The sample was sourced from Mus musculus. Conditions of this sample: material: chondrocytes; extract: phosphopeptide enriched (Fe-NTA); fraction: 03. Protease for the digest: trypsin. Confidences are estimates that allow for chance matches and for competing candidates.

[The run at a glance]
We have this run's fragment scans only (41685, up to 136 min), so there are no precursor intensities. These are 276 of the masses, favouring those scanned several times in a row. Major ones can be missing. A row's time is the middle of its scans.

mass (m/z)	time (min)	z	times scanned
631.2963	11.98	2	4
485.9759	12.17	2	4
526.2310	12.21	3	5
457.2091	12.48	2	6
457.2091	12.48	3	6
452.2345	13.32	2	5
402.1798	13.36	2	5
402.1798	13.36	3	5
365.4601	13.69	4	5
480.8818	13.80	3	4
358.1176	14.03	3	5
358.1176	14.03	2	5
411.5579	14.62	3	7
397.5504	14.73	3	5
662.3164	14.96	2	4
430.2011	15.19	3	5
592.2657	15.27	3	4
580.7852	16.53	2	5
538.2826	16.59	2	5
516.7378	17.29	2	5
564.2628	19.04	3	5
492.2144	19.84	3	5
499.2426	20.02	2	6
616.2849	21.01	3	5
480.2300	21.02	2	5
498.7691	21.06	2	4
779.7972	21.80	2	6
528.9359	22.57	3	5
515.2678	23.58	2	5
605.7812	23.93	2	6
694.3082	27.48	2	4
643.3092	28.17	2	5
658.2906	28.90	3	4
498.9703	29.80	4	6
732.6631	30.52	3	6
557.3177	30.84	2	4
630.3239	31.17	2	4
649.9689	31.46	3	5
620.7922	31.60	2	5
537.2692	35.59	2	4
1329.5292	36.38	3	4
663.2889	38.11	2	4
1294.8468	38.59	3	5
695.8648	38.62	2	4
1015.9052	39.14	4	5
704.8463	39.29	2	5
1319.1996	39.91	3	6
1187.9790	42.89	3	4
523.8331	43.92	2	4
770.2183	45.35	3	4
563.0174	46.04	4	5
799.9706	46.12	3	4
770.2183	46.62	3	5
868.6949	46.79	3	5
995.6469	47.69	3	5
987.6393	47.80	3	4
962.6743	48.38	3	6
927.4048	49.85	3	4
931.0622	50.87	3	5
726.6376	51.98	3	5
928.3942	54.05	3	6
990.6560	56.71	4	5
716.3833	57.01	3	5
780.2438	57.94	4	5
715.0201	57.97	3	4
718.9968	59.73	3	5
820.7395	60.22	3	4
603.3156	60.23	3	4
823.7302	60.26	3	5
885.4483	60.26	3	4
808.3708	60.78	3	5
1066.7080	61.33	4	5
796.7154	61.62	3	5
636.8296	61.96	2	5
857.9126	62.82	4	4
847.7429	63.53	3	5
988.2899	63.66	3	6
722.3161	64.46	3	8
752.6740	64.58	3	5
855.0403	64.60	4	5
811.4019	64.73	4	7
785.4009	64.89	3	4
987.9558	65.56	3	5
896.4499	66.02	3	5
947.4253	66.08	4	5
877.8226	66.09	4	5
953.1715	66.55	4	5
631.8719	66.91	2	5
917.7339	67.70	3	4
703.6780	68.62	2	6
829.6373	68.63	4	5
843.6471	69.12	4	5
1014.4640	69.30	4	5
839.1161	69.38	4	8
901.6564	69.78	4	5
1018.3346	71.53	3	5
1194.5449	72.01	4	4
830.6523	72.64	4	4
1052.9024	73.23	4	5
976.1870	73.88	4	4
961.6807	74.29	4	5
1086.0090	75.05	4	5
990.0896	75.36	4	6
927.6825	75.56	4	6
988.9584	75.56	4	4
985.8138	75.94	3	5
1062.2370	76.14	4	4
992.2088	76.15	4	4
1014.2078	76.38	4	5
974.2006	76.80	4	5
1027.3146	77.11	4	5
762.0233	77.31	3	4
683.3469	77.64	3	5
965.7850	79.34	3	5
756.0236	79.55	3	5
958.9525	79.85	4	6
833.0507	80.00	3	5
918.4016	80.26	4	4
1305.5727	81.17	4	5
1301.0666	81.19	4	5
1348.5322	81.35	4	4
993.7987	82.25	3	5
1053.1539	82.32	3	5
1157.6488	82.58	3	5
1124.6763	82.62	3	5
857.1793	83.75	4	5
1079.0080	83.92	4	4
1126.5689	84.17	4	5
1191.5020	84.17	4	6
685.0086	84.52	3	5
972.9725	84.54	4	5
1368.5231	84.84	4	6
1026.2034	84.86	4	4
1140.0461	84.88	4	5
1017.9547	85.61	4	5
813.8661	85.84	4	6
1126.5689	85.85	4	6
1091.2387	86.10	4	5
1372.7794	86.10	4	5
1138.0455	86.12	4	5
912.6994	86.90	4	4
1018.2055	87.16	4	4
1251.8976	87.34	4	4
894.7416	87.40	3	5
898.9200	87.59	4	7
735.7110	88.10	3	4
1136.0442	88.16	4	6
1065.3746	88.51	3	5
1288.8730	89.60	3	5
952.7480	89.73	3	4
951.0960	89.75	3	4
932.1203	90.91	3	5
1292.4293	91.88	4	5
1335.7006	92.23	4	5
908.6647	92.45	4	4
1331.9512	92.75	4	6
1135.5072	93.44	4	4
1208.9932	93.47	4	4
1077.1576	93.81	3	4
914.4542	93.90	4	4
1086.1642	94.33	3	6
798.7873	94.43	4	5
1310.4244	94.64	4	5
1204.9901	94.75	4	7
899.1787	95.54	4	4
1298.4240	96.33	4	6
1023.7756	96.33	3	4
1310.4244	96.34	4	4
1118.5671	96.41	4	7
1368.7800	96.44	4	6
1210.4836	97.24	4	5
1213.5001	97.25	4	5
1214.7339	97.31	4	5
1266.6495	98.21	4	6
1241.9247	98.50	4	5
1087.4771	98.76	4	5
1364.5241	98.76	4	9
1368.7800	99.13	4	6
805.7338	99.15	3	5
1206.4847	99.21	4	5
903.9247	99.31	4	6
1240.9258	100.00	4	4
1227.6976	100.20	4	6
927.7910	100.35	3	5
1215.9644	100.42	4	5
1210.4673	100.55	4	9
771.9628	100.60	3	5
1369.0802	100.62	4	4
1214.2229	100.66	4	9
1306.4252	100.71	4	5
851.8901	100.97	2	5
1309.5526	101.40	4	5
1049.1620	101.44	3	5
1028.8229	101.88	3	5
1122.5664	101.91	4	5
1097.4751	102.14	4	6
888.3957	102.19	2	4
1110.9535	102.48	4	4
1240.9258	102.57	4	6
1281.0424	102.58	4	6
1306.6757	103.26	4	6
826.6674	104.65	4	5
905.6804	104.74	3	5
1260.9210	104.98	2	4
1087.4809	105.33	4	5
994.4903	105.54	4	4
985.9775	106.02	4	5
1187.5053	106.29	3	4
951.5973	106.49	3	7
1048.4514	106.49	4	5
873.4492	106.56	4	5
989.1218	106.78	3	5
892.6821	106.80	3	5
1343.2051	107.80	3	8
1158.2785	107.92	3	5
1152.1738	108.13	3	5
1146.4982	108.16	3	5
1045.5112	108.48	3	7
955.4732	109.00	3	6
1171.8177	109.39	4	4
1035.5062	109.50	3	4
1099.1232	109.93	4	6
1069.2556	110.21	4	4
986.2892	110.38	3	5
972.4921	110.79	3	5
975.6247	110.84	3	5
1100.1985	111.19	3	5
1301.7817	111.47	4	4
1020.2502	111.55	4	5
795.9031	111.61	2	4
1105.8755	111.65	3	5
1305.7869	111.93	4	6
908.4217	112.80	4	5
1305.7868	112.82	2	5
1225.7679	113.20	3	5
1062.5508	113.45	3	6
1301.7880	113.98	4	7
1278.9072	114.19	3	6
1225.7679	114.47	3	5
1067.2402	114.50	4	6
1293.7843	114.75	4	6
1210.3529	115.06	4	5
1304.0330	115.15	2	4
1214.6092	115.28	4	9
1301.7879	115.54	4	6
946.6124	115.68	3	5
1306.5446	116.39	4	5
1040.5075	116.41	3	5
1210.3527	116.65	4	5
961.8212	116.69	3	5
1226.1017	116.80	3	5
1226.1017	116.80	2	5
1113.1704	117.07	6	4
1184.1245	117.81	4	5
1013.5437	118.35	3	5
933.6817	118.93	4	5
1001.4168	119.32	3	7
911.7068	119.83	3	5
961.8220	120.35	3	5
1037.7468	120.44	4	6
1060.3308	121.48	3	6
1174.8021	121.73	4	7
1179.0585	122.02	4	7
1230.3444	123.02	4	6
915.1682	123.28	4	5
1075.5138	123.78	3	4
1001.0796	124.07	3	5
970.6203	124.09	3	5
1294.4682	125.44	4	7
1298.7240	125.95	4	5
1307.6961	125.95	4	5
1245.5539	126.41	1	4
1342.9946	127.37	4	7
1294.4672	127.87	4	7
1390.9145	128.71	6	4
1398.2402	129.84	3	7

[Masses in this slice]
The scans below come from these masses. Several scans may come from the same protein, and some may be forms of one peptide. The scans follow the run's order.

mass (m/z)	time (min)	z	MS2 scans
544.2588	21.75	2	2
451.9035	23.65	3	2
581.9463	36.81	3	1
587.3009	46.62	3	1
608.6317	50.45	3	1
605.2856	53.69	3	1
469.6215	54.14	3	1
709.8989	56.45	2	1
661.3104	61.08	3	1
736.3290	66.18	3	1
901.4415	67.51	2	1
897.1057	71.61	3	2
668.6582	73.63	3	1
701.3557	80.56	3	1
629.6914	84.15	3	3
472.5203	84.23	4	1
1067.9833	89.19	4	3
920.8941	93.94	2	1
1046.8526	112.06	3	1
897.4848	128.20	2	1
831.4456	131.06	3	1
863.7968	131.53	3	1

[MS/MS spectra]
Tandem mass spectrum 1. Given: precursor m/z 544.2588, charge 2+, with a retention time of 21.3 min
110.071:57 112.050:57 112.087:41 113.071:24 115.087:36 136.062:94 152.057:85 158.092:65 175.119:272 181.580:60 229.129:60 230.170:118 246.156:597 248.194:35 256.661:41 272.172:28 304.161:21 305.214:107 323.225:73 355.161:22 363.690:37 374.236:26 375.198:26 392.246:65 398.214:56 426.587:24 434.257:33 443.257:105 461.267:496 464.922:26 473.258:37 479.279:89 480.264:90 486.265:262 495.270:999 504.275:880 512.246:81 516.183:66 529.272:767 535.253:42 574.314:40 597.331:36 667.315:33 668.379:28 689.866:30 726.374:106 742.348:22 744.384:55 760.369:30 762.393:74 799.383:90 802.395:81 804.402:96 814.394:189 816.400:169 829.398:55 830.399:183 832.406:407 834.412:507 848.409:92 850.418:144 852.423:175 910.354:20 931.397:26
ID: [TMTpro]-SS[Phospho]GPEAR (confidence 75%); or other (confidence 25%)
From: Zinc finger and BTB domain-containing protein 24 (Zbtb24, Q80X44), if the peptide is right
Peak labels: y1 = 175.119 | y2 = 246.156 | y3 = 375.198 | y5 = 529.272 | b1 = 392.246 | y1-17 = 158.092 | y2-17 = 229.129 | y5-17 = 512.246 | b2-98 = 461.267 | b5-98 = 744.384 | precursor-98^2 = 495.270 | precursor-18^2 = 535.253 | internal GPEA = 355.161 | imm R-17 = 112.087 | cleaved tag = 305.214

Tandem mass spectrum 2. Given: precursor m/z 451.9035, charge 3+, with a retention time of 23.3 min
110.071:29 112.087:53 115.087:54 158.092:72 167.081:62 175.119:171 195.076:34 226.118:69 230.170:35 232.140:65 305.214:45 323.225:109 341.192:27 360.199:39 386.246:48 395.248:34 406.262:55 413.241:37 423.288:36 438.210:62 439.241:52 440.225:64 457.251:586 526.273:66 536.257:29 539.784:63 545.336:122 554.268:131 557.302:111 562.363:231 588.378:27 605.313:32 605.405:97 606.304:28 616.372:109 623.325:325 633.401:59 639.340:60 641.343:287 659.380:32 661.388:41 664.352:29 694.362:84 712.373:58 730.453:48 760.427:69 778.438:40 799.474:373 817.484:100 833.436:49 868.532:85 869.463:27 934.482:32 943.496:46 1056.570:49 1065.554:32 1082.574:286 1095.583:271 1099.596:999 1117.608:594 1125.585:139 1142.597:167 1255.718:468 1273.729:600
ID: [TMTpro]-TRAPS[Phospho]PQGR (confidence 99%)
From: Ubiquitin carboxyl-terminal hydrolase MINDY-1 (Mindy1, Q76LS9)
Peak labels: y1 = 175.119 | y2 = 232.140 | y3 = 360.199 | y4 = 457.251 | b1 = 406.262 | b2 = 562.363 | b3 = 633.401 | b4 = 730.453 | y1-17 = 158.092 | y4-18 = 439.241 | y4-17 = 440.225 | y5-98 = 526.273 | y6-98 = 623.325 | y7-98 = 694.362 | b2-17 = 545.336 | b3-17 = 616.372 | b5-98 = 799.474 | a3 = 605.405 | imm R-17 = 112.087 | cleaved tag = 305.214

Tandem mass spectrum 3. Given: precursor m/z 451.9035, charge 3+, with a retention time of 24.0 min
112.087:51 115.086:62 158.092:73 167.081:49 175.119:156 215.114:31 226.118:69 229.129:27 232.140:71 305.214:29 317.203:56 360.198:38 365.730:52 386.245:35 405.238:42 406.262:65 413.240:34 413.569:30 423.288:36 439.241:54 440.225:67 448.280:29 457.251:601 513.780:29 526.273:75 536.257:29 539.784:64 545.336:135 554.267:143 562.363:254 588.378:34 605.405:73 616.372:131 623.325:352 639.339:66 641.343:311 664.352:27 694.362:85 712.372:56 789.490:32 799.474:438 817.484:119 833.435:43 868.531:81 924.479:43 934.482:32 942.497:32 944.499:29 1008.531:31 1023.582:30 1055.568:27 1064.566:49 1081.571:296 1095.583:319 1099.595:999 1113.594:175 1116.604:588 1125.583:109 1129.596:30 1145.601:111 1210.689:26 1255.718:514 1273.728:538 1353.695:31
The same precursor as scan 2. The peaks in common include that scan's b1, b2, y1, y2, y3 and y4.
ID: [TMTpro]-TRAPS[Phospho]PQGR (confidence 99%)
From: Ubiquitin carboxyl-terminal hydrolase MINDY-1 (Mindy1, Q76LS9)
Peak labels: y1 = 175.119 | y2 = 232.140 | y3 = 360.198 | y4 = 457.251 | y4^2 = 229.129 | b1 = 406.262 | b2 = 562.363 | b3^2 = 317.203 | b4^2 = 365.730 | y1-17 = 158.092 | y2-17 = 215.114 | y4-18 = 439.241 | y4-17 = 440.225 | y5-98 = 526.273 | y6-98 = 623.325 | y7-98 = 694.362 | b2-17 = 545.336 | b3-17 = 616.372 | b5-98 = 799.474 | a3 = 605.405 | precursor = 1353.695 | imm R-17 = 112.087 | cleaved tag = 305.214

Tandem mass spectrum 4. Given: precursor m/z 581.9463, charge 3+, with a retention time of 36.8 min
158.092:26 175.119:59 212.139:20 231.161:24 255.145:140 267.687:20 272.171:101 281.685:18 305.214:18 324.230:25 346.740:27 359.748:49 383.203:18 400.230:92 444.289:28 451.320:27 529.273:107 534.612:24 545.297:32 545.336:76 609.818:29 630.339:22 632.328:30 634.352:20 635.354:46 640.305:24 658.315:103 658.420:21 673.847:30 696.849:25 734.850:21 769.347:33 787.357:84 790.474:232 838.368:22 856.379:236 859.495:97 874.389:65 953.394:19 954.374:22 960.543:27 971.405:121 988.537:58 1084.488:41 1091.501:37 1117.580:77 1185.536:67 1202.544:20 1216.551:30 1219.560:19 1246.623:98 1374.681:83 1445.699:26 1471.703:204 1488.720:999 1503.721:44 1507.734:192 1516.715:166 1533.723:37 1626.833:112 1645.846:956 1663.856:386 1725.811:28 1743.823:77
ID: [TMTpro]-RTLDS[Phospho]EEEQPR (confidence 99%)
From: HIRA-interacting protein 3 (Hirip3, Q8BLH7)
Peak labels: y1 = 175.119 | y2 = 272.171 | y3 = 400.230 | y4 = 529.273 | y5 = 658.315 | y6 = 787.357 | b1^2 = 231.161 | b2^2 = 281.685 | b4 = 790.474 | y1-17 = 158.092 | y2-17 = 255.145 | y3-17 = 383.203 | y5-18 = 640.305 | y6-18 = 769.347 | y7-98 = 856.379 | y8-98 = 971.405 | y9-98 = 1084.488 | y10-98 = 1185.536 | b2-17 = 545.336 | b3-17 = 658.420 | b5-98 = 859.495 | b6-98 = 988.537 | b7-98 = 1117.580 | b8-98 = 1246.623 | b9-98 = 1374.681 | precursor = 1743.823 | cleaved tag = 305.214

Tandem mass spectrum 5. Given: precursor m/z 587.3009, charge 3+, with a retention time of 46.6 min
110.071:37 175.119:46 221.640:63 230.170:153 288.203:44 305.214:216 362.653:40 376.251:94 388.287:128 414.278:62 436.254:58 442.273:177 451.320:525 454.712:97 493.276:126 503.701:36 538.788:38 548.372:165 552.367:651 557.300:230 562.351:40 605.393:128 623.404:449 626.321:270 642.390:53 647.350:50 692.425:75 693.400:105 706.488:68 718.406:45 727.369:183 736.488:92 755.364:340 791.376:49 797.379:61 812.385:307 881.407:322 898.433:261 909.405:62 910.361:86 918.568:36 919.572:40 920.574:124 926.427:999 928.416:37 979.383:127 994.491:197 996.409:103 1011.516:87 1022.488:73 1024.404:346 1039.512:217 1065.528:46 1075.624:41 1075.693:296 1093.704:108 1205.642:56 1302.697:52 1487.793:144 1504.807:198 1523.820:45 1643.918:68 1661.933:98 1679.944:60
ID: [TMTpro]-HDS[Phospho]EGNLATK[TMTpro] (confidence 99%)
From: Raftlin-2 (Rftn2, Q8CHX7)
Peak labels: y1 = 451.320 | y2 = 552.367 | y3 = 623.404 | y4 = 736.488 | b1 = 442.273 | b1^2 = 221.640 | b2 = 557.300 | b3^2 = 362.653 | b5 = 910.361 | b6 = 1024.404 | y3-18 = 605.393 | b3-98 = 626.321 | b4-98 = 755.364 | b5-98 = 812.385 | b6-98 = 926.427 | b6-18^2 = 503.701 | b7-98 = 1039.512 | a1 = 414.278 | a6 = 996.409 | imm H = 110.071 | cleaved tag = 305.214

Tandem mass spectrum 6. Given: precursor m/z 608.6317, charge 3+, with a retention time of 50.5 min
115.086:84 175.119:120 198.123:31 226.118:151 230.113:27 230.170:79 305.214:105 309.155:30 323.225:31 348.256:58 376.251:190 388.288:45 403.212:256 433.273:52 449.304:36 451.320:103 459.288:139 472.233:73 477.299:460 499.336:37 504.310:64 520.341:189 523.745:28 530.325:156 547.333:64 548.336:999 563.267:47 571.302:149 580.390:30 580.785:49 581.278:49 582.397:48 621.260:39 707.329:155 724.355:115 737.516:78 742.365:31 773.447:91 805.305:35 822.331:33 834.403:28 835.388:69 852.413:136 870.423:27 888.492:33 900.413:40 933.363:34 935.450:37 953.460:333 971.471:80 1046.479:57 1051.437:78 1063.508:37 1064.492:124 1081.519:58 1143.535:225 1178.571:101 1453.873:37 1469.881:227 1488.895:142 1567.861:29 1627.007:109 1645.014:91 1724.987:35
ID: [TMTpro]-ATAPQTQHVS[Phospho]PM[Oxidation]R (confidence 99%)
From: Elongation factor 1-delta (Eef1d, P57776)
Peak labels: y1 = 175.119 | y6 = 822.331 | y8 = 1051.437 | b1 = 376.251 | b2 = 477.299 | b3 = 548.336 | b5 = 773.447 | y6-98 = 724.355 | y6-17 = 805.305 | y7-98 = 852.413 | y7-17 = 933.363 | y8-98 = 953.460 | y9-98 = 1081.519 | y10-98 = 1178.571 | b2-18 = 459.288 | b3-18 = 530.325 | a1 = 348.256 | a2 = 449.304 | a3 = 520.341 | internal PQ-28 = 198.123 | internal PQ = 226.118 | internal QT = 230.113 | cleaved tag = 305.214

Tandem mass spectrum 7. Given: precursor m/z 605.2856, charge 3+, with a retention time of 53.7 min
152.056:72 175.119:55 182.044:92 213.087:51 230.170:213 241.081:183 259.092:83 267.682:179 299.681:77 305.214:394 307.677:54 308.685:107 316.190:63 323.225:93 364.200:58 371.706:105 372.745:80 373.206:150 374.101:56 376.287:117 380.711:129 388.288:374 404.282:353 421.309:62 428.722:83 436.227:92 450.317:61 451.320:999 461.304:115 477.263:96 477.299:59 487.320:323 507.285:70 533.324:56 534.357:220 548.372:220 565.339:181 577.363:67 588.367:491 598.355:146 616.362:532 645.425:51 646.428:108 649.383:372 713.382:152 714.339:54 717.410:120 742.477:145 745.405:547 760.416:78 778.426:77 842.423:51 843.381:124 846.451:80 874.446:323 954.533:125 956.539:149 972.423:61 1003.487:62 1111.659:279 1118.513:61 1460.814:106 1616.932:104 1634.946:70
ID: [TMTpro]-VT[Phospho]EEEEDM[Oxidation]K[TMTpro] (confidence 99%)
From: HIRA-interacting protein 3 (Hirip3, Q8BLH7)
Peak labels: y1 = 451.320 | y2 = 598.355 | y2^2 = 299.681 | y3 = 713.382 | y4 = 842.423 | b1 = 404.282 | b3 = 714.339 | b4 = 843.381 | b5 = 972.423 | y2-64 = 534.357 | y2-64^2 = 267.682 | y3-64 = 649.383 | y4-64 = 778.426 | b2-98 = 487.320 | b3-98 = 616.362 | b4-98 = 745.405 | b5-98 = 874.446 | b6-98 = 1003.487 | b7-98 = 1118.513 | a1 = 376.287 | cleaved tag = 305.214

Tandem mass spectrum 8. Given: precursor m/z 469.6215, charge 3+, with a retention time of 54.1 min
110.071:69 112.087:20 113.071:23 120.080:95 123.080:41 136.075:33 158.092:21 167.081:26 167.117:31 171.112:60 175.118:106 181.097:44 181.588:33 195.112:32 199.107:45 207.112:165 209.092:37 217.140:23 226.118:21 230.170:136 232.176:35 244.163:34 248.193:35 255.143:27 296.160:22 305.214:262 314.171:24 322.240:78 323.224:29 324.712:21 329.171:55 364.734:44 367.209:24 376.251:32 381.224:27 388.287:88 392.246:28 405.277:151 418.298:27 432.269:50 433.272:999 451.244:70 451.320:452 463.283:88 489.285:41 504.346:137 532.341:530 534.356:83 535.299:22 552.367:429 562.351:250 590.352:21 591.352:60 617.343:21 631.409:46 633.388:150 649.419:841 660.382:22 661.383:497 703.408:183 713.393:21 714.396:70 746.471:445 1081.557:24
ID: [TMTpro]-QVEPPTK[TMTpro] (confidence 99%)
From: Elongation factor 1-delta (Eef1d, P57776)
Peak labels: y1 = 451.320 | y2 = 552.367 | y3 = 649.419 | y4 = 746.471 | b1 = 433.272 | b2 = 532.341 | b3 = 661.383 | y2-18 = 534.356 | y3-18 = 631.409 | y4-18^2 = 364.734 | a1 = 405.277 | a2 = 504.346 | a3 = 633.388 | internal PP-28 = 167.117 | internal PT-28 = 171.112 | internal PT-18 = 181.097 | internal PP = 195.112 | internal PT = 199.107 | internal PPT = 296.160 | cleaved tag = 305.214

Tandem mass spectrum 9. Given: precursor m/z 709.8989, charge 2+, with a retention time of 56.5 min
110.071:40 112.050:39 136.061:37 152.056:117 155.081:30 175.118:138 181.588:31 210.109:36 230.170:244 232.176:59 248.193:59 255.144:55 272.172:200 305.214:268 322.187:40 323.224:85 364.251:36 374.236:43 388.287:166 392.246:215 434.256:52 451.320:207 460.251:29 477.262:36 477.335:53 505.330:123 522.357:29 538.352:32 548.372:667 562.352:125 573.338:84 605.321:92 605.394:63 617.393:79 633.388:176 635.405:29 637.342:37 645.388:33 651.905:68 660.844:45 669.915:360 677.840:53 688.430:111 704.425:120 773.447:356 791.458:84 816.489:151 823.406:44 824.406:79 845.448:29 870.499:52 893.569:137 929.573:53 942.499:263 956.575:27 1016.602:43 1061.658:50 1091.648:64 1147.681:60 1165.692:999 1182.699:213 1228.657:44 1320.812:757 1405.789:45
ID: [TMTpro]-SIGAAS[Phospho]PK[TMTpro] (confidence 99%)
From: Histone-lysine N-methyltransferase, H3 lysine-36 specific (Nsd1, O88491)
Peak labels: y1 = 451.320 | y2 = 548.372 | b1 = 392.246 | b2 = 505.330 | b3 = 562.352 | b4 = 633.388 | b5 = 704.425 | y3-98 = 617.393 | y4-98 = 688.430 | y6-98 = 816.489 | y7-98 = 929.573 | b6-98 = 773.447 | b7-98 = 870.499 | a1 = 364.251 | a2 = 477.335 | a4 = 605.394 | cleaved tag = 305.214

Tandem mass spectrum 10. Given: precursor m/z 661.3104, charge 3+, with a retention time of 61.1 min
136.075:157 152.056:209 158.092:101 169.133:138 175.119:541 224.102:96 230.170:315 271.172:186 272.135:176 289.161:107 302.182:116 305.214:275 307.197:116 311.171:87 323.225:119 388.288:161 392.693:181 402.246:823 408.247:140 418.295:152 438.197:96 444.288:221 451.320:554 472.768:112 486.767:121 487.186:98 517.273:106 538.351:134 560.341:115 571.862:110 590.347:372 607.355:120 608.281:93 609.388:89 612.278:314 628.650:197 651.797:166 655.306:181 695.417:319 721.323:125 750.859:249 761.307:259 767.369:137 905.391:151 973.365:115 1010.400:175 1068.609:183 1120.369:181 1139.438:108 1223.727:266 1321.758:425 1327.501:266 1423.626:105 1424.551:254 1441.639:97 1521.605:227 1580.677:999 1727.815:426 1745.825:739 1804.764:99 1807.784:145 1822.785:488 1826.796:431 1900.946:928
ID: [TMTpro]-RPPGMEY[Phospho]SYDINR (confidence 99%)
From: Fibroblast growth factor receptor (Fgfr2, A1YYM9)
Peak labels: y1 = 175.119 | y2 = 289.161 | y3 = 402.246 | y4 = 517.273 | y6 = 767.369 | y7 = 1010.400 | y8 = 1139.438 | y10 = 1327.501 | y11 = 1424.551 | y12 = 1521.605 | y12^2 = 761.307 | b6^2 = 486.767 | b7^2 = 608.281 | b8^2 = 651.797 | b10 = 1580.677 | y1-17 = 158.092 | y2-17 = 272.135 | b2-17^2 = 271.172 | b4-17 = 695.417 | precursor-98^3 = 628.650 | precursor-18^3 = 655.306 | imm Y = 136.075 | cleaved tag = 305.214

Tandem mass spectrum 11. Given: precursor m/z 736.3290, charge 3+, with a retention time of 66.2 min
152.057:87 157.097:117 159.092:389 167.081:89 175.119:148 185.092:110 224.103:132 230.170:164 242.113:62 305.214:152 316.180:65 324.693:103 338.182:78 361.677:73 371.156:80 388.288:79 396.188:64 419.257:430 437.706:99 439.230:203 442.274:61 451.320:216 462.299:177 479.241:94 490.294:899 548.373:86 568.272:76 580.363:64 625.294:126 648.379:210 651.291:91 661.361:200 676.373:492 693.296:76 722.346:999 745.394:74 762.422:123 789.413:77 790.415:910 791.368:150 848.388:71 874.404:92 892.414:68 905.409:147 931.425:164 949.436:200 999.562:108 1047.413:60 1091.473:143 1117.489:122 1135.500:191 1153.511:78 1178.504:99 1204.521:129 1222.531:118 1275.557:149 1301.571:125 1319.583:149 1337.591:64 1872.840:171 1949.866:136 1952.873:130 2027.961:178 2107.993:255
ID: [TMTpro]-NAWNPSGEGTS[Phospho]PGETYR (confidence 99%)
From: HIRA-interacting protein 3 (Hirip3, Q8BLH7)
Peak labels: y1 = 175.119 | y2 = 338.182 | y3 = 439.230 | y4 = 568.272 | y5 = 625.294 | y6 = 722.346 | y6^2 = 361.677 | y9 = 1047.413 | b1 = 419.257 | b2 = 490.294 | b3 = 676.373 | b4 = 790.415 | y7-98 = 791.368 | y7-98^2 = 396.188 | y8-98 = 892.414 | y9-98 = 949.436 | y11-98 = 1135.500 | y12-98 = 1222.531 | y13-98 = 1319.583 | a2 = 462.299 | a3 = 648.379 | a4 = 762.422 | internal PS-28 = 157.097 | internal PS-18 = 167.081 | internal PS = 185.092 | internal PSG-18 = 224.103 | internal PSG = 242.113 | internal PSGE = 371.156 | imm W = 159.092 | cleaved tag = 305.214

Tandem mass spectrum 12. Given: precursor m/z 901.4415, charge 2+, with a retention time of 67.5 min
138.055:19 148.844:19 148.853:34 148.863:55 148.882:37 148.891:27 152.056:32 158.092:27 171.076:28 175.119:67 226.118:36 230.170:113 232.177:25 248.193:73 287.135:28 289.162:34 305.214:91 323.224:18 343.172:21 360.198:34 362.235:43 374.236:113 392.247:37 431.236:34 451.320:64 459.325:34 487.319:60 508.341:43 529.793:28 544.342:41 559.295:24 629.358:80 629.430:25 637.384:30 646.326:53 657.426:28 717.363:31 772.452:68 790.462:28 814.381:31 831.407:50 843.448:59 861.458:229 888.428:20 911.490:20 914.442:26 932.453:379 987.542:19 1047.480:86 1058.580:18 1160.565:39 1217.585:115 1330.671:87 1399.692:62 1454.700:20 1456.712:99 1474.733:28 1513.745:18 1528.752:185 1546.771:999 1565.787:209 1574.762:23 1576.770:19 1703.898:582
ID: [TMTpro]-S[Phospho]LGLDTNASQAAGGR (confidence 99%)
From: Raftlin-2 (Rftn2, Q8CHX7)
Peak labels: y1 = 175.119 | y3 = 289.162 | y4 = 360.198 | y5 = 431.236 | y6 = 559.295 | y7 = 646.326 | y8 = 717.363 | y9 = 831.407 | y10 = 932.453 | y11 = 1047.480 | y12 = 1160.565 | y13 = 1217.585 | y14 = 1330.671 | y1-17 = 158.092 | y4-17 = 343.172 | y9-17 = 814.381 | y10-18 = 914.442 | b2-98 = 487.319 | b3-98 = 544.342 | b4-98 = 657.426 | b5-98 = 772.452 | b7-98 = 987.542 | b8-98 = 1058.580 | internal TNA = 287.135 | cleaved tag = 305.214

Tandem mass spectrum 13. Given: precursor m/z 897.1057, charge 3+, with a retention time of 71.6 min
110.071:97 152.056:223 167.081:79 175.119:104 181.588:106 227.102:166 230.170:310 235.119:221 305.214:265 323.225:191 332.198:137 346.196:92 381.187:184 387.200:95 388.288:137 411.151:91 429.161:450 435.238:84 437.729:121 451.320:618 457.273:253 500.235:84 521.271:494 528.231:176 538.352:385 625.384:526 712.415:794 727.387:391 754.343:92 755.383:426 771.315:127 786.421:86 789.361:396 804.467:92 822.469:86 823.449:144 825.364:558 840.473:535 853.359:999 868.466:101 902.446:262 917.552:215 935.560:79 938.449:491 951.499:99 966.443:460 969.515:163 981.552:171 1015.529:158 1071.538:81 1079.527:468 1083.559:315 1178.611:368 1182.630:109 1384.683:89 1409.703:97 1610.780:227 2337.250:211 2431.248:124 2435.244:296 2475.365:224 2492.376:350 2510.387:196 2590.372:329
ID: [TMTpro]-M[Oxidation]S[Phospho]PHLLPESDVNEQSSSK[TMTpro] (confidence 99%)
From: Processing of 1, ribonuclease P/MRP family, (S. cerevisiae) (Pop1, Q8K205)
Peak labels: y1 = 451.320 | y2 = 538.352 | y3 = 625.384 | y4 = 712.415 | y5 = 840.473 | y6 = 969.515 | y7 = 1083.559 | y8 = 1182.630 | y10 = 1384.683 | y12 = 1610.780 | b4 = 853.359 | b5 = 966.443 | b6 = 1079.527 | b10^2 = 754.343 | y5-18 = 822.469 | y5-17 = 823.449 | y6-18 = 951.499 | b2-98 = 521.271 | b4-98 = 755.383 | b4-64 = 789.361 | b5-98 = 868.466 | b5-64 = 902.446 | b6-98 = 981.552 | b6-64 = 1015.529 | b10-98 = 1409.703 | a4 = 825.364 | a5 = 938.449 | internal PE = 227.102 | internal PH = 235.119 | internal PESD = 429.161 | internal PESDV = 528.231 | imm H = 110.071 | cleaved tag = 305.214

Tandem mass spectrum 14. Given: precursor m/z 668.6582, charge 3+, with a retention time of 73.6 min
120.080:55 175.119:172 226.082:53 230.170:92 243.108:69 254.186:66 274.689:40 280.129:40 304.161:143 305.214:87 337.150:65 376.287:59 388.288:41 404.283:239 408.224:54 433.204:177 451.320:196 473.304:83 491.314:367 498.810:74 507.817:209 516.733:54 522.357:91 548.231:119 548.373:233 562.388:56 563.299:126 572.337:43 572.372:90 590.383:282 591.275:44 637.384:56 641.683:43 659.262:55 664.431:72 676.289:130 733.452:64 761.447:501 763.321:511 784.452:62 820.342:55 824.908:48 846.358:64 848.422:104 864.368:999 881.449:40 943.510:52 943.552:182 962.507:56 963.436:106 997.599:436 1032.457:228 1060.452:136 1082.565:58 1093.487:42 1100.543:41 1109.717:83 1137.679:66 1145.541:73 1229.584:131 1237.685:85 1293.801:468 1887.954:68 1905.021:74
ID: [TMTpro]-VSVGNLS[Phospho]VTSQDEER (confidence 99%)
From: E3 ubiquitin-protein ligase RNF149 (Rnf149, Q3U2C5)
Peak labels: y1 = 175.119 | y2 = 304.161 | y3 = 433.204 | y4 = 548.231 | y5 = 676.289 | y6 = 763.321 | y7 = 864.368 | y8 = 963.436 | b1 = 404.283 | b2 = 491.314 | b3 = 590.383 | b5 = 761.447 | y5-17 = 659.262 | y7-18 = 846.358 | y9-98 = 1032.457 | y9-98^2 = 516.733 | y10-98 = 1145.541 | b2-18 = 473.304 | b3-18 = 572.372 | b7-98 = 943.552 | a1 = 376.287 | a3 = 562.388 | a5 = 733.452 | cleaved tag = 305.214

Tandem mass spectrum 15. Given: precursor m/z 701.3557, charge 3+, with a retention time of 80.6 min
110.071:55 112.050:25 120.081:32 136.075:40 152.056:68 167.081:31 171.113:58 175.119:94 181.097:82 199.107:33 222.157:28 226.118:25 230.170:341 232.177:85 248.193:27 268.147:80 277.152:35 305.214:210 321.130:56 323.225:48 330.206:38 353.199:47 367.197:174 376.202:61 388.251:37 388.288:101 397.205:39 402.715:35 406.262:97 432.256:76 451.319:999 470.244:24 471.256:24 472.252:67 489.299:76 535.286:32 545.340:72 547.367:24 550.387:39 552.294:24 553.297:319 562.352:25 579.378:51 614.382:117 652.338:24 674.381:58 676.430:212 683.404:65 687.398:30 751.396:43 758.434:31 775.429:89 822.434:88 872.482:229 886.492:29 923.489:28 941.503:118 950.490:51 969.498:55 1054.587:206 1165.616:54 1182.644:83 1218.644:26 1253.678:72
ID: [TMTpro]-TM[Oxidation]PTAQLS[Phospho]PTEISAVR (confidence 99%)
From: Nucleolar protein 4-like (Nol4l, Q6DIB4)
Peak labels: y1 = 175.119 | y4 = 432.256 | y5 = 545.340 | y6 = 674.381 | y7 = 775.429 | y8 = 872.482 | b1 = 406.262 | b2 = 553.297 | b4 = 751.396 | b5 = 822.434 | b6 = 950.490 | y9-98 = 941.503 | y9-98^2 = 471.256 | y10-98 = 1054.587 | y11-98 = 1182.644 | y12-98 = 1253.678 | b2-64 = 489.299 | b2-18 = 535.286 | b4-64 = 687.398 | b5-64 = 758.434 | b6-64 = 886.492 | cleaved tag = 305.214

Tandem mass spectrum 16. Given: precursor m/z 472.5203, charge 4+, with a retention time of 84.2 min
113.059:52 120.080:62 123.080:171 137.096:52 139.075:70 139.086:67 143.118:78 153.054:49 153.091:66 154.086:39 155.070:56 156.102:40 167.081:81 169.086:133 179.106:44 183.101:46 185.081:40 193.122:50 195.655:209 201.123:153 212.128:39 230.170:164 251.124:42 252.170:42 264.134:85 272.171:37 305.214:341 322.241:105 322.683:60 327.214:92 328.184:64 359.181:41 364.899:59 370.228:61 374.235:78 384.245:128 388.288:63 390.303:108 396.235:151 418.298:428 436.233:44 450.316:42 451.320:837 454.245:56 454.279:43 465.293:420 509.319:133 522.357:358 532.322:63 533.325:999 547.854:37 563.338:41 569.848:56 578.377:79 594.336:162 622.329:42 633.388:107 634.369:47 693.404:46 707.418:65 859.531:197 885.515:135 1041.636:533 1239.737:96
ID: [TMTpro]-IDIGRLS[Phospho]PEAK[TMTpro] (confidence 99%)
From: Tuberin (Tsc2, Q61037)
Peak labels: y1 = 451.320 | y2 = 522.357 | b1 = 418.298 | b2 = 533.325 | b5 = 859.531 | y3-18 = 633.388 | y3-17 = 634.369 | b7-98 = 1041.636 | b8-98^2 = 569.848 | a1 = 390.303 | internal IGR = 327.214 | cleaved tag = 305.214

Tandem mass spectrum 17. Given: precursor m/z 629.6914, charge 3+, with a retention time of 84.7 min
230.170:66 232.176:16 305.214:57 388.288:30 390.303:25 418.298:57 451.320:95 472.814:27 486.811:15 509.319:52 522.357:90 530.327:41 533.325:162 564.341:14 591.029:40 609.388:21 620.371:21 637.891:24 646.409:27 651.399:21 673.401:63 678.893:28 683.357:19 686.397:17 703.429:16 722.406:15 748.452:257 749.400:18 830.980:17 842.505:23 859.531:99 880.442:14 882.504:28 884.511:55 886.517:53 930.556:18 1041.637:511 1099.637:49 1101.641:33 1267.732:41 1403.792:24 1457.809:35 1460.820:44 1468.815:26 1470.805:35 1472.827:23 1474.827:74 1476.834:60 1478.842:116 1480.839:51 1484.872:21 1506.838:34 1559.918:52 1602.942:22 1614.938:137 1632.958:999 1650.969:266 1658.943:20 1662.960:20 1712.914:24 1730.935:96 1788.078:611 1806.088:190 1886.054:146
Same neutral mass as scan 16, in a different charge state. Shared peaks include that scan's b1, b2, b5, y1 and y2.
ID: [TMTpro]-IDIGRLS[Phospho]PEAK[TMTpro] (confidence 99%)
From: Tuberin (Tsc2, Q61037)
Peak labels: y1 = 451.320 | y2 = 522.357 | y3 = 651.399 | y4 = 748.452 | b1 = 418.298 | b2 = 533.325 | b3 = 646.409 | b4 = 703.429 | b5 = 859.531 | b6^2 = 486.811 | b9^2 = 683.357 | y6-98 = 930.556 | y10-98^2 = 686.397 | b5-17 = 842.505 | b7-98 = 1041.637 | b9-98 = 1267.732 | a1 = 390.303 | cleaved tag = 305.214

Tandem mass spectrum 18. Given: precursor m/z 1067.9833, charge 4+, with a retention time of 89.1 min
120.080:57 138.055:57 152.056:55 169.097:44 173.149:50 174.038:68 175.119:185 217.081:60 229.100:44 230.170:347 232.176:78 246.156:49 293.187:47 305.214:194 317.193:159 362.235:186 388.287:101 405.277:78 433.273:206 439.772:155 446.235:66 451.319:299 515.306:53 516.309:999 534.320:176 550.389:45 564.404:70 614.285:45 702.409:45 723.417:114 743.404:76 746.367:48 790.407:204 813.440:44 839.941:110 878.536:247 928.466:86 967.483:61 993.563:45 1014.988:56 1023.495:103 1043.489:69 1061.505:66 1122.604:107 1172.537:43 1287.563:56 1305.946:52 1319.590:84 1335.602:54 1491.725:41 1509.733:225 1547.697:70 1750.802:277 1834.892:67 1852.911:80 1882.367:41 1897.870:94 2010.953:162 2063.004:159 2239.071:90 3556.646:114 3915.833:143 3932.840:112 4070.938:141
ID: [TMTpro]-GAT[Phospho]PAEDDEDK[TMTpro]DIDLFGS[Phospho]DEEEEDK[TMTpro]EAAR (confidence 99%)
From: Elongation factor 1-delta (Eef1d, P57776)
Peak labels: y1 = 175.119 | y2 = 246.156 | y3 = 317.193 | y4 = 446.235 | y5 = 878.536 | y5^2 = 439.772 | y6 = 993.563 | y7 = 1122.604 | y10 = 1509.733 | y21^3 = 1043.489 | b1 = 362.235 | b2 = 433.273 | b3 = 614.285 | y10-18 = 1491.725 | y10-18^2 = 746.367 | y13-98 = 1750.802 | y14-98 = 1897.870 | y15-98 = 2010.953 | y17-98 = 2239.071 | b3-98 = 516.309 | b6-98 = 813.440 | b7-98 = 928.466 | b9-98 = 1172.537 | b10-98 = 1287.563 | b12-98 = 1834.892 | b14-98 = 2063.004 | a2 = 405.277 | internal PA = 169.097 | imm F = 120.080 | cleaved tag = 305.214

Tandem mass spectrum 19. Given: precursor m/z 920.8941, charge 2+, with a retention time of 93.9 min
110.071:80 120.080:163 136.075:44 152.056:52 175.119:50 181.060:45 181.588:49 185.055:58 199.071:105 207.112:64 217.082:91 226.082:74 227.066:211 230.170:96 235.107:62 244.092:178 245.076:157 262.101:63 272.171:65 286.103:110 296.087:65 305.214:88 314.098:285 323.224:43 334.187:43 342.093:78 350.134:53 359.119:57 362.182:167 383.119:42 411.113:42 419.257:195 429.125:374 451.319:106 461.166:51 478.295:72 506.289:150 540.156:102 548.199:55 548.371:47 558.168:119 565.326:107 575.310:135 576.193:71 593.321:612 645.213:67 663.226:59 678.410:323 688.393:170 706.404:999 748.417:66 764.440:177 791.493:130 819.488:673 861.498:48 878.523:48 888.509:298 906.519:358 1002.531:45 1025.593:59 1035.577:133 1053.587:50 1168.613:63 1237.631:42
ID: [TMTpro]-NSSLLSFDS[Phospho]EDEN (confidence 99%)
From: Uncharacterized protein KIAA1143 homolog (Q8K039)
Peak labels: y2 = 262.101 | b1 = 419.257 | b2 = 506.289 | b3 = 593.321 | b4 = 706.404 | b5 = 819.488 | b6 = 906.519 | b7 = 1053.587 | b8 = 1168.613 | y2-18 = 244.092 | y2-17 = 245.076 | y3-18 = 359.119 | b3-18 = 575.310 | b4-18 = 688.393 | b6-18 = 888.509 | b7-18 = 1035.577 | b9-98 = 1237.631 | a2 = 478.295 | a3 = 565.326 | a4 = 678.410 | a5 = 791.493 | a6 = 878.523 | a7 = 1025.593 | internal SF-28 = 207.112 | internal SF = 235.107 | internal SFD = 350.134 | imm F = 120.080 | cleaved tag = 305.214

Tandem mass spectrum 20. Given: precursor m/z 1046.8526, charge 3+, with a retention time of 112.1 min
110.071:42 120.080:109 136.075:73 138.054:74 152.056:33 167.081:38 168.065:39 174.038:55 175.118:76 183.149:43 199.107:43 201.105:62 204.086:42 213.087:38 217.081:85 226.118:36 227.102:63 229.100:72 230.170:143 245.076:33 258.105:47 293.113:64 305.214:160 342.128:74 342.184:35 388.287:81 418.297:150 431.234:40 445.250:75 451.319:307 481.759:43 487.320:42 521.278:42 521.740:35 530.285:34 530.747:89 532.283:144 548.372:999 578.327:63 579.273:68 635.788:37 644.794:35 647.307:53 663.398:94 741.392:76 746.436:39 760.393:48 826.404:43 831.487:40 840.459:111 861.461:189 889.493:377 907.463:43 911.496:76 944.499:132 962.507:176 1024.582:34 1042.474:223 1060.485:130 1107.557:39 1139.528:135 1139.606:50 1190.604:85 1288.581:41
ID: [TMTpro]-LS[Phospho]STADTPMLAGVSEYELPEDPK[TMTpro] (confidence 60%); or [TMTpro]-LSS[Phospho]TADTPMLAGVSEYELPEDPK[TMTpro] (confidence 25%); or [TMTpro]-LSST[Phospho]ADTPMLAGVSEYELPEDPK[TMTpro] (confidence 5%)
The peaks do not settle the modification site.
From: Fibroblast growth factor receptor (Fgfr2, A1YYM9)
Peak labels (best match): y1 = 451.319 | y2 = 548.372 | y3 = 663.398 | y5 = 889.493 | y5^2 = 445.250 | b1 = 418.297 | b7 = 1060.485 | b9 = 1288.581 | b2-98 = 487.320 | b5-98 = 746.436 | b5-18 = 826.404 | b6-98 = 861.461 | b7-98 = 962.507 | b7-18 = 1042.474 | b8-18 = 1139.528 | b9-98 = 1190.604 | internal TP = 199.107 | internal PM-28 = 201.105 | internal DP = 213.087 | internal DT = 217.081 | internal PE = 227.102 | internal PM = 229.100 | internal ED = 245.076 | internal EY = 293.113 | internal PED = 342.128 | internal PML = 342.184 | imm Y = 136.075 | cleaved tag = 305.214

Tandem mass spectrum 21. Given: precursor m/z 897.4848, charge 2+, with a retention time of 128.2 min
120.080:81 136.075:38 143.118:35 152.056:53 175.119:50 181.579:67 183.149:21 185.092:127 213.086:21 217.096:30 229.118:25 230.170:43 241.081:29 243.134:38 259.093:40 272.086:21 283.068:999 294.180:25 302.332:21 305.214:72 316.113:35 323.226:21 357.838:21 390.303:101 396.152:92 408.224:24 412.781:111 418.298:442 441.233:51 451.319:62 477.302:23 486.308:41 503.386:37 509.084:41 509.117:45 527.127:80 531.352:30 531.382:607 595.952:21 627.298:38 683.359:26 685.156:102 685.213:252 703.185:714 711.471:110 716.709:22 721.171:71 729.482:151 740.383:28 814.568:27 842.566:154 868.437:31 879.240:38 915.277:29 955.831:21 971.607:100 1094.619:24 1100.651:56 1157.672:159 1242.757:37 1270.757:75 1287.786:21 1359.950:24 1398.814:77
ID: [TMTpro]-IIPTLEEGLQLPS[Phospho] (confidence 99%)
From: Heterogeneous nuclear ribonucleoprotein K (Hnrnpk, P61979)
Peak labels: y2 = 283.068 | y3 = 396.152 | b1 = 418.298 | b2 = 531.382 | b4 = 729.482 | b5 = 842.566 | b6 = 971.607 | b7 = 1100.651 | b8 = 1157.672 | b9 = 1270.757 | b10 = 1398.814 | y2-98 = 185.092 | b4-18 = 711.471 | a1 = 390.303 | a2 = 503.386 | a5 = 814.568 | a9 = 1242.757 | internal EE-18 = 241.081 | internal LE = 243.134 | internal EE = 259.093 | internal EEG = 316.113 | internal PTLE = 441.233 | internal PTLEEG = 627.298 | cleaved tag = 305.214

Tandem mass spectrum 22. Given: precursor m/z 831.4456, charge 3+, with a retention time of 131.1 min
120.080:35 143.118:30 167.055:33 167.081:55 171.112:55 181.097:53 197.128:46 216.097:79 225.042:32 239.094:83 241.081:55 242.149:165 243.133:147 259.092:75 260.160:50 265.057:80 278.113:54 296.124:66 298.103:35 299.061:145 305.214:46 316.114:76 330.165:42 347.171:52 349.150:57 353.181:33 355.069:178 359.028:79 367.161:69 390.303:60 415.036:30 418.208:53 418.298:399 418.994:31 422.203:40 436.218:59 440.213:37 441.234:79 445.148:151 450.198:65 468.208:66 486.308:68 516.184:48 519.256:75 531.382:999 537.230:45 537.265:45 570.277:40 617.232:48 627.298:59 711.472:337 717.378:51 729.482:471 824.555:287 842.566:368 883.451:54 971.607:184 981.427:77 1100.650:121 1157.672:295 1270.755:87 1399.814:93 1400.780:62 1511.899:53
Compared with scan 21, this peptide measures about 698.36 Da heavier. Shared peaks include scan 21's b1, b2, b4, b5, b6, b7, b8 and b9. Shifted by that mass: that scan's y2 to 981.427 (y9 here).
ID: [TMTpro]-IIPTLEEGLQLPS[Phospho]PTATSQL (confidence 98%)
From: Heterogeneous nuclear ribonucleoprotein K (Hnrnpk, P61979)
Peak labels: y2 = 260.160 | y7 = 717.378 | y9 = 981.427 | b1 = 418.298 | b2 = 531.382 | b4 = 729.482 | b5 = 842.566 | b6 = 971.607 | b7 = 1100.650 | b8 = 1157.672 | b9 = 1270.755 | b11 = 1511.899 | y2-18 = 242.149 | y2-17 = 243.133 | y3-17 = 330.165 | y9-98 = 883.451 | b4-18 = 711.472 | b5-18 = 824.555 | a1 = 390.303 | internal GL-28 = 143.118 | internal GL = 171.112 | internal SQ = 216.097 | internal EE-18 = 241.081 | internal EE = 259.092 | internal PS[Phospho] = 265.057 | internal EEG-18 = 298.103 | internal EEG = 316.114 | internal PTLE = 441.234 | internal PTLEE = 570.277 | internal PTLEEG = 627.298 | cleaved tag = 305.214

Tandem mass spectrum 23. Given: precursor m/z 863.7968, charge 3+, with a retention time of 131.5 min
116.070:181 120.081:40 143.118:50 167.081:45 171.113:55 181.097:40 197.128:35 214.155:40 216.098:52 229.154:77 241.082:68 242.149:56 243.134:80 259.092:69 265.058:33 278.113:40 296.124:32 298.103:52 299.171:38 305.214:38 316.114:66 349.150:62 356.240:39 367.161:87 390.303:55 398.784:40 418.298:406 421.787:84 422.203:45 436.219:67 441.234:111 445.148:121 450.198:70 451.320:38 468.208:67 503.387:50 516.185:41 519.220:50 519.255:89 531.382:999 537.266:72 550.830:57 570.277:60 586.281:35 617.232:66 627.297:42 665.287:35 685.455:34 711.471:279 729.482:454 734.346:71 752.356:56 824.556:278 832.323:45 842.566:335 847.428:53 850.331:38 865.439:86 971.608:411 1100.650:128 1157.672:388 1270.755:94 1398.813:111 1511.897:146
Against scan 22, the neutral mass is about 97.05 Da heavier. The peaks in common include scan 22's b2, b4, b5, b6, b7, b8, b9 and b11.
ID: [TMTpro]-IIPTLEEGLQLPS[Phospho]PTATSQLP (confidence 75%); or [TMTpro]-IIPTLEEGLQLPSPTATS[Phospho]QLP (confidence 10%); or [TMTpro]-IIPTLEEGLQLPSPTAT[Phospho]SQLP (confidence 5%); or [TMTpro]-IIPTLEEGLQLPSPT[Phospho]ATSQLP (confidence 5%)
The peaks do not settle the modification site.
From: Heterogeneous nuclear ribonucleoprotein K (Hnrnpk, P61979)
Peak labels (best match): y1 = 116.070 | y2 = 229.154 | b1 = 418.298 | b2 = 531.382 | b4 = 729.482 | b5 = 842.566 | b6 = 971.608 | b7 = 1100.650 | b8 = 1157.672 | b9 = 1270.755 | b10 = 1398.813 | b11 = 1511.897 | b4-18 = 711.471 | b5-18 = 824.556 | a1 = 390.303 | a2 = 503.387 | internal GL-28 = 143.118 | internal GL = 171.113 | internal LQ-28 = 214.155 | internal SQ = 216.098 | internal EE-18 = 241.082 | internal LQ = 242.149 | internal LE = 243.134 | internal EE = 259.092 | internal PS[Phospho] = 265.058 | internal EEG-18 = 298.103 | internal GLQ = 299.171 | internal EEG = 316.114 | internal PTLE = 441.234 | internal PTLEE = 570.277 | internal PTATSQ = 586.281 | internal PTLEEG = 627.297 | cleaved tag = 305.214

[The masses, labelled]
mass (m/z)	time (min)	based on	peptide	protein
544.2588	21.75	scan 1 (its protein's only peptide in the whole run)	[TMTpro]-SS[Phospho]GPEAR (uncertain)	Zbtb24, if the peptide is right (rests on one peptide)
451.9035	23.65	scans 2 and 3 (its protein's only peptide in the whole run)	[TMTpro]-TRAPS[Phospho]PQGR	Mindy1 (rests on one peptide)
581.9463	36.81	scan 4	[TMTpro]-RTLDS[Phospho]EEEQPR	Hirip3
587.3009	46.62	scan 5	[TMTpro]-HDS[Phospho]EGNLATK[TMTpro]	Rftn2
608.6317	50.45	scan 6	[TMTpro]-ATAPQTQHVS[Phospho]PM[Oxidation]R	Eef1d
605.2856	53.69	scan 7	[TMTpro]-VT[Phospho]EEEEDM[Oxidation]K[TMTpro]	Hirip3
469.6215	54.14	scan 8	[TMTpro]-QVEPPTK[TMTpro]	Eef1d
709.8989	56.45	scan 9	[TMTpro]-SIGAAS[Phospho]PK[TMTpro]	Nsd1
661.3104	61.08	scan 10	[TMTpro]-RPPGMEY[Phospho]SYDINR	Fgfr2
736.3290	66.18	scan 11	[TMTpro]-NAWNPSGEGTS[Phospho]PGETYR	Hirip3
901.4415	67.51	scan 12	[TMTpro]-S[Phospho]LGLDTNASQAAGGR	Rftn2
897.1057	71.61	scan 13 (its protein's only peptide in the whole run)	[TMTpro]-M[Oxidation]S[Phospho]PHLLPESDVNEQSSSK[TMTpro]	Pop1 (rests on one peptide)
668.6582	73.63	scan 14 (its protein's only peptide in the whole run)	[TMTpro]-VSVGNLS[Phospho]VTSQDEER	Rnf149 (rests on one peptide)
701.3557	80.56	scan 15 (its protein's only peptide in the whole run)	[TMTpro]-TM[Oxidation]PTAQLS[Phospho]PTEISAVR	Nol4l (rests on one peptide)
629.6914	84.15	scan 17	[TMTpro]-IDIGRLS[Phospho]PEAK[TMTpro]	Tsc2
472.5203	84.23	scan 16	[TMTpro]-IDIGRLS[Phospho]PEAK[TMTpro]	Tsc2
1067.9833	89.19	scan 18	[TMTpro]-GAT[Phospho]PAEDDEDK[TMTpro]DIDLFGS[Phospho]DEEEEDK[TMTpro]EAAR	Eef1d
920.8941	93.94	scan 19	[TMTpro]-NSSLLSFDS[Phospho]EDEN	Uncharacterized protein KIAA1143 homolog (Q8K039)
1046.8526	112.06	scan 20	[TMTpro]-LS[Phospho]STADTPMLAGVSEYELPEDPK[TMTpro] (site uncertain)	Fgfr2
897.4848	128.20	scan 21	[TMTpro]-IIPTLEEGLQLPS[Phospho]	Hnrnpk
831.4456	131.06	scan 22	[TMTpro]-IIPTLEEGLQLPS[Phospho]PTATSQL	Hnrnpk
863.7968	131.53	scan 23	[TMTpro]-IIPTLEEGLQLPS[Phospho]PTATSQLP (site uncertain)	Hnrnpk

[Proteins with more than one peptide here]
- Scans 4, 7 and 11: 3 peptides of HIRA-interacting protein 3 (Hirip3, Q8BLH7). These scans cover residues 166-174 and 554-581 of its 601 residues.
- Scans 5 and 12: 2 peptides of Raftlin-2 (Rftn2, Q8CHX7). These scans cover residues 382-391 and 429-443 of its 500 residues.
- Scans 6, 8 and 18: 3 peptides of Elongation factor 1-delta (Eef1d, P57776). These scans cover residues 124-143 and 145-173 of its 281 residues.
- Scans 10 and 20: 2 peptides of Fibroblast growth factor receptor (Fgfr2, A1YYM9). These scans cover residues 450-472 and 579-591 of its 820 residues.
- Scans 21, 22 and 23: 3 peptides of Heterogeneous nuclear ribonucleoprotein K (Hnrnpk, P61979). These scans cover residues 104-124 of its 463 residues.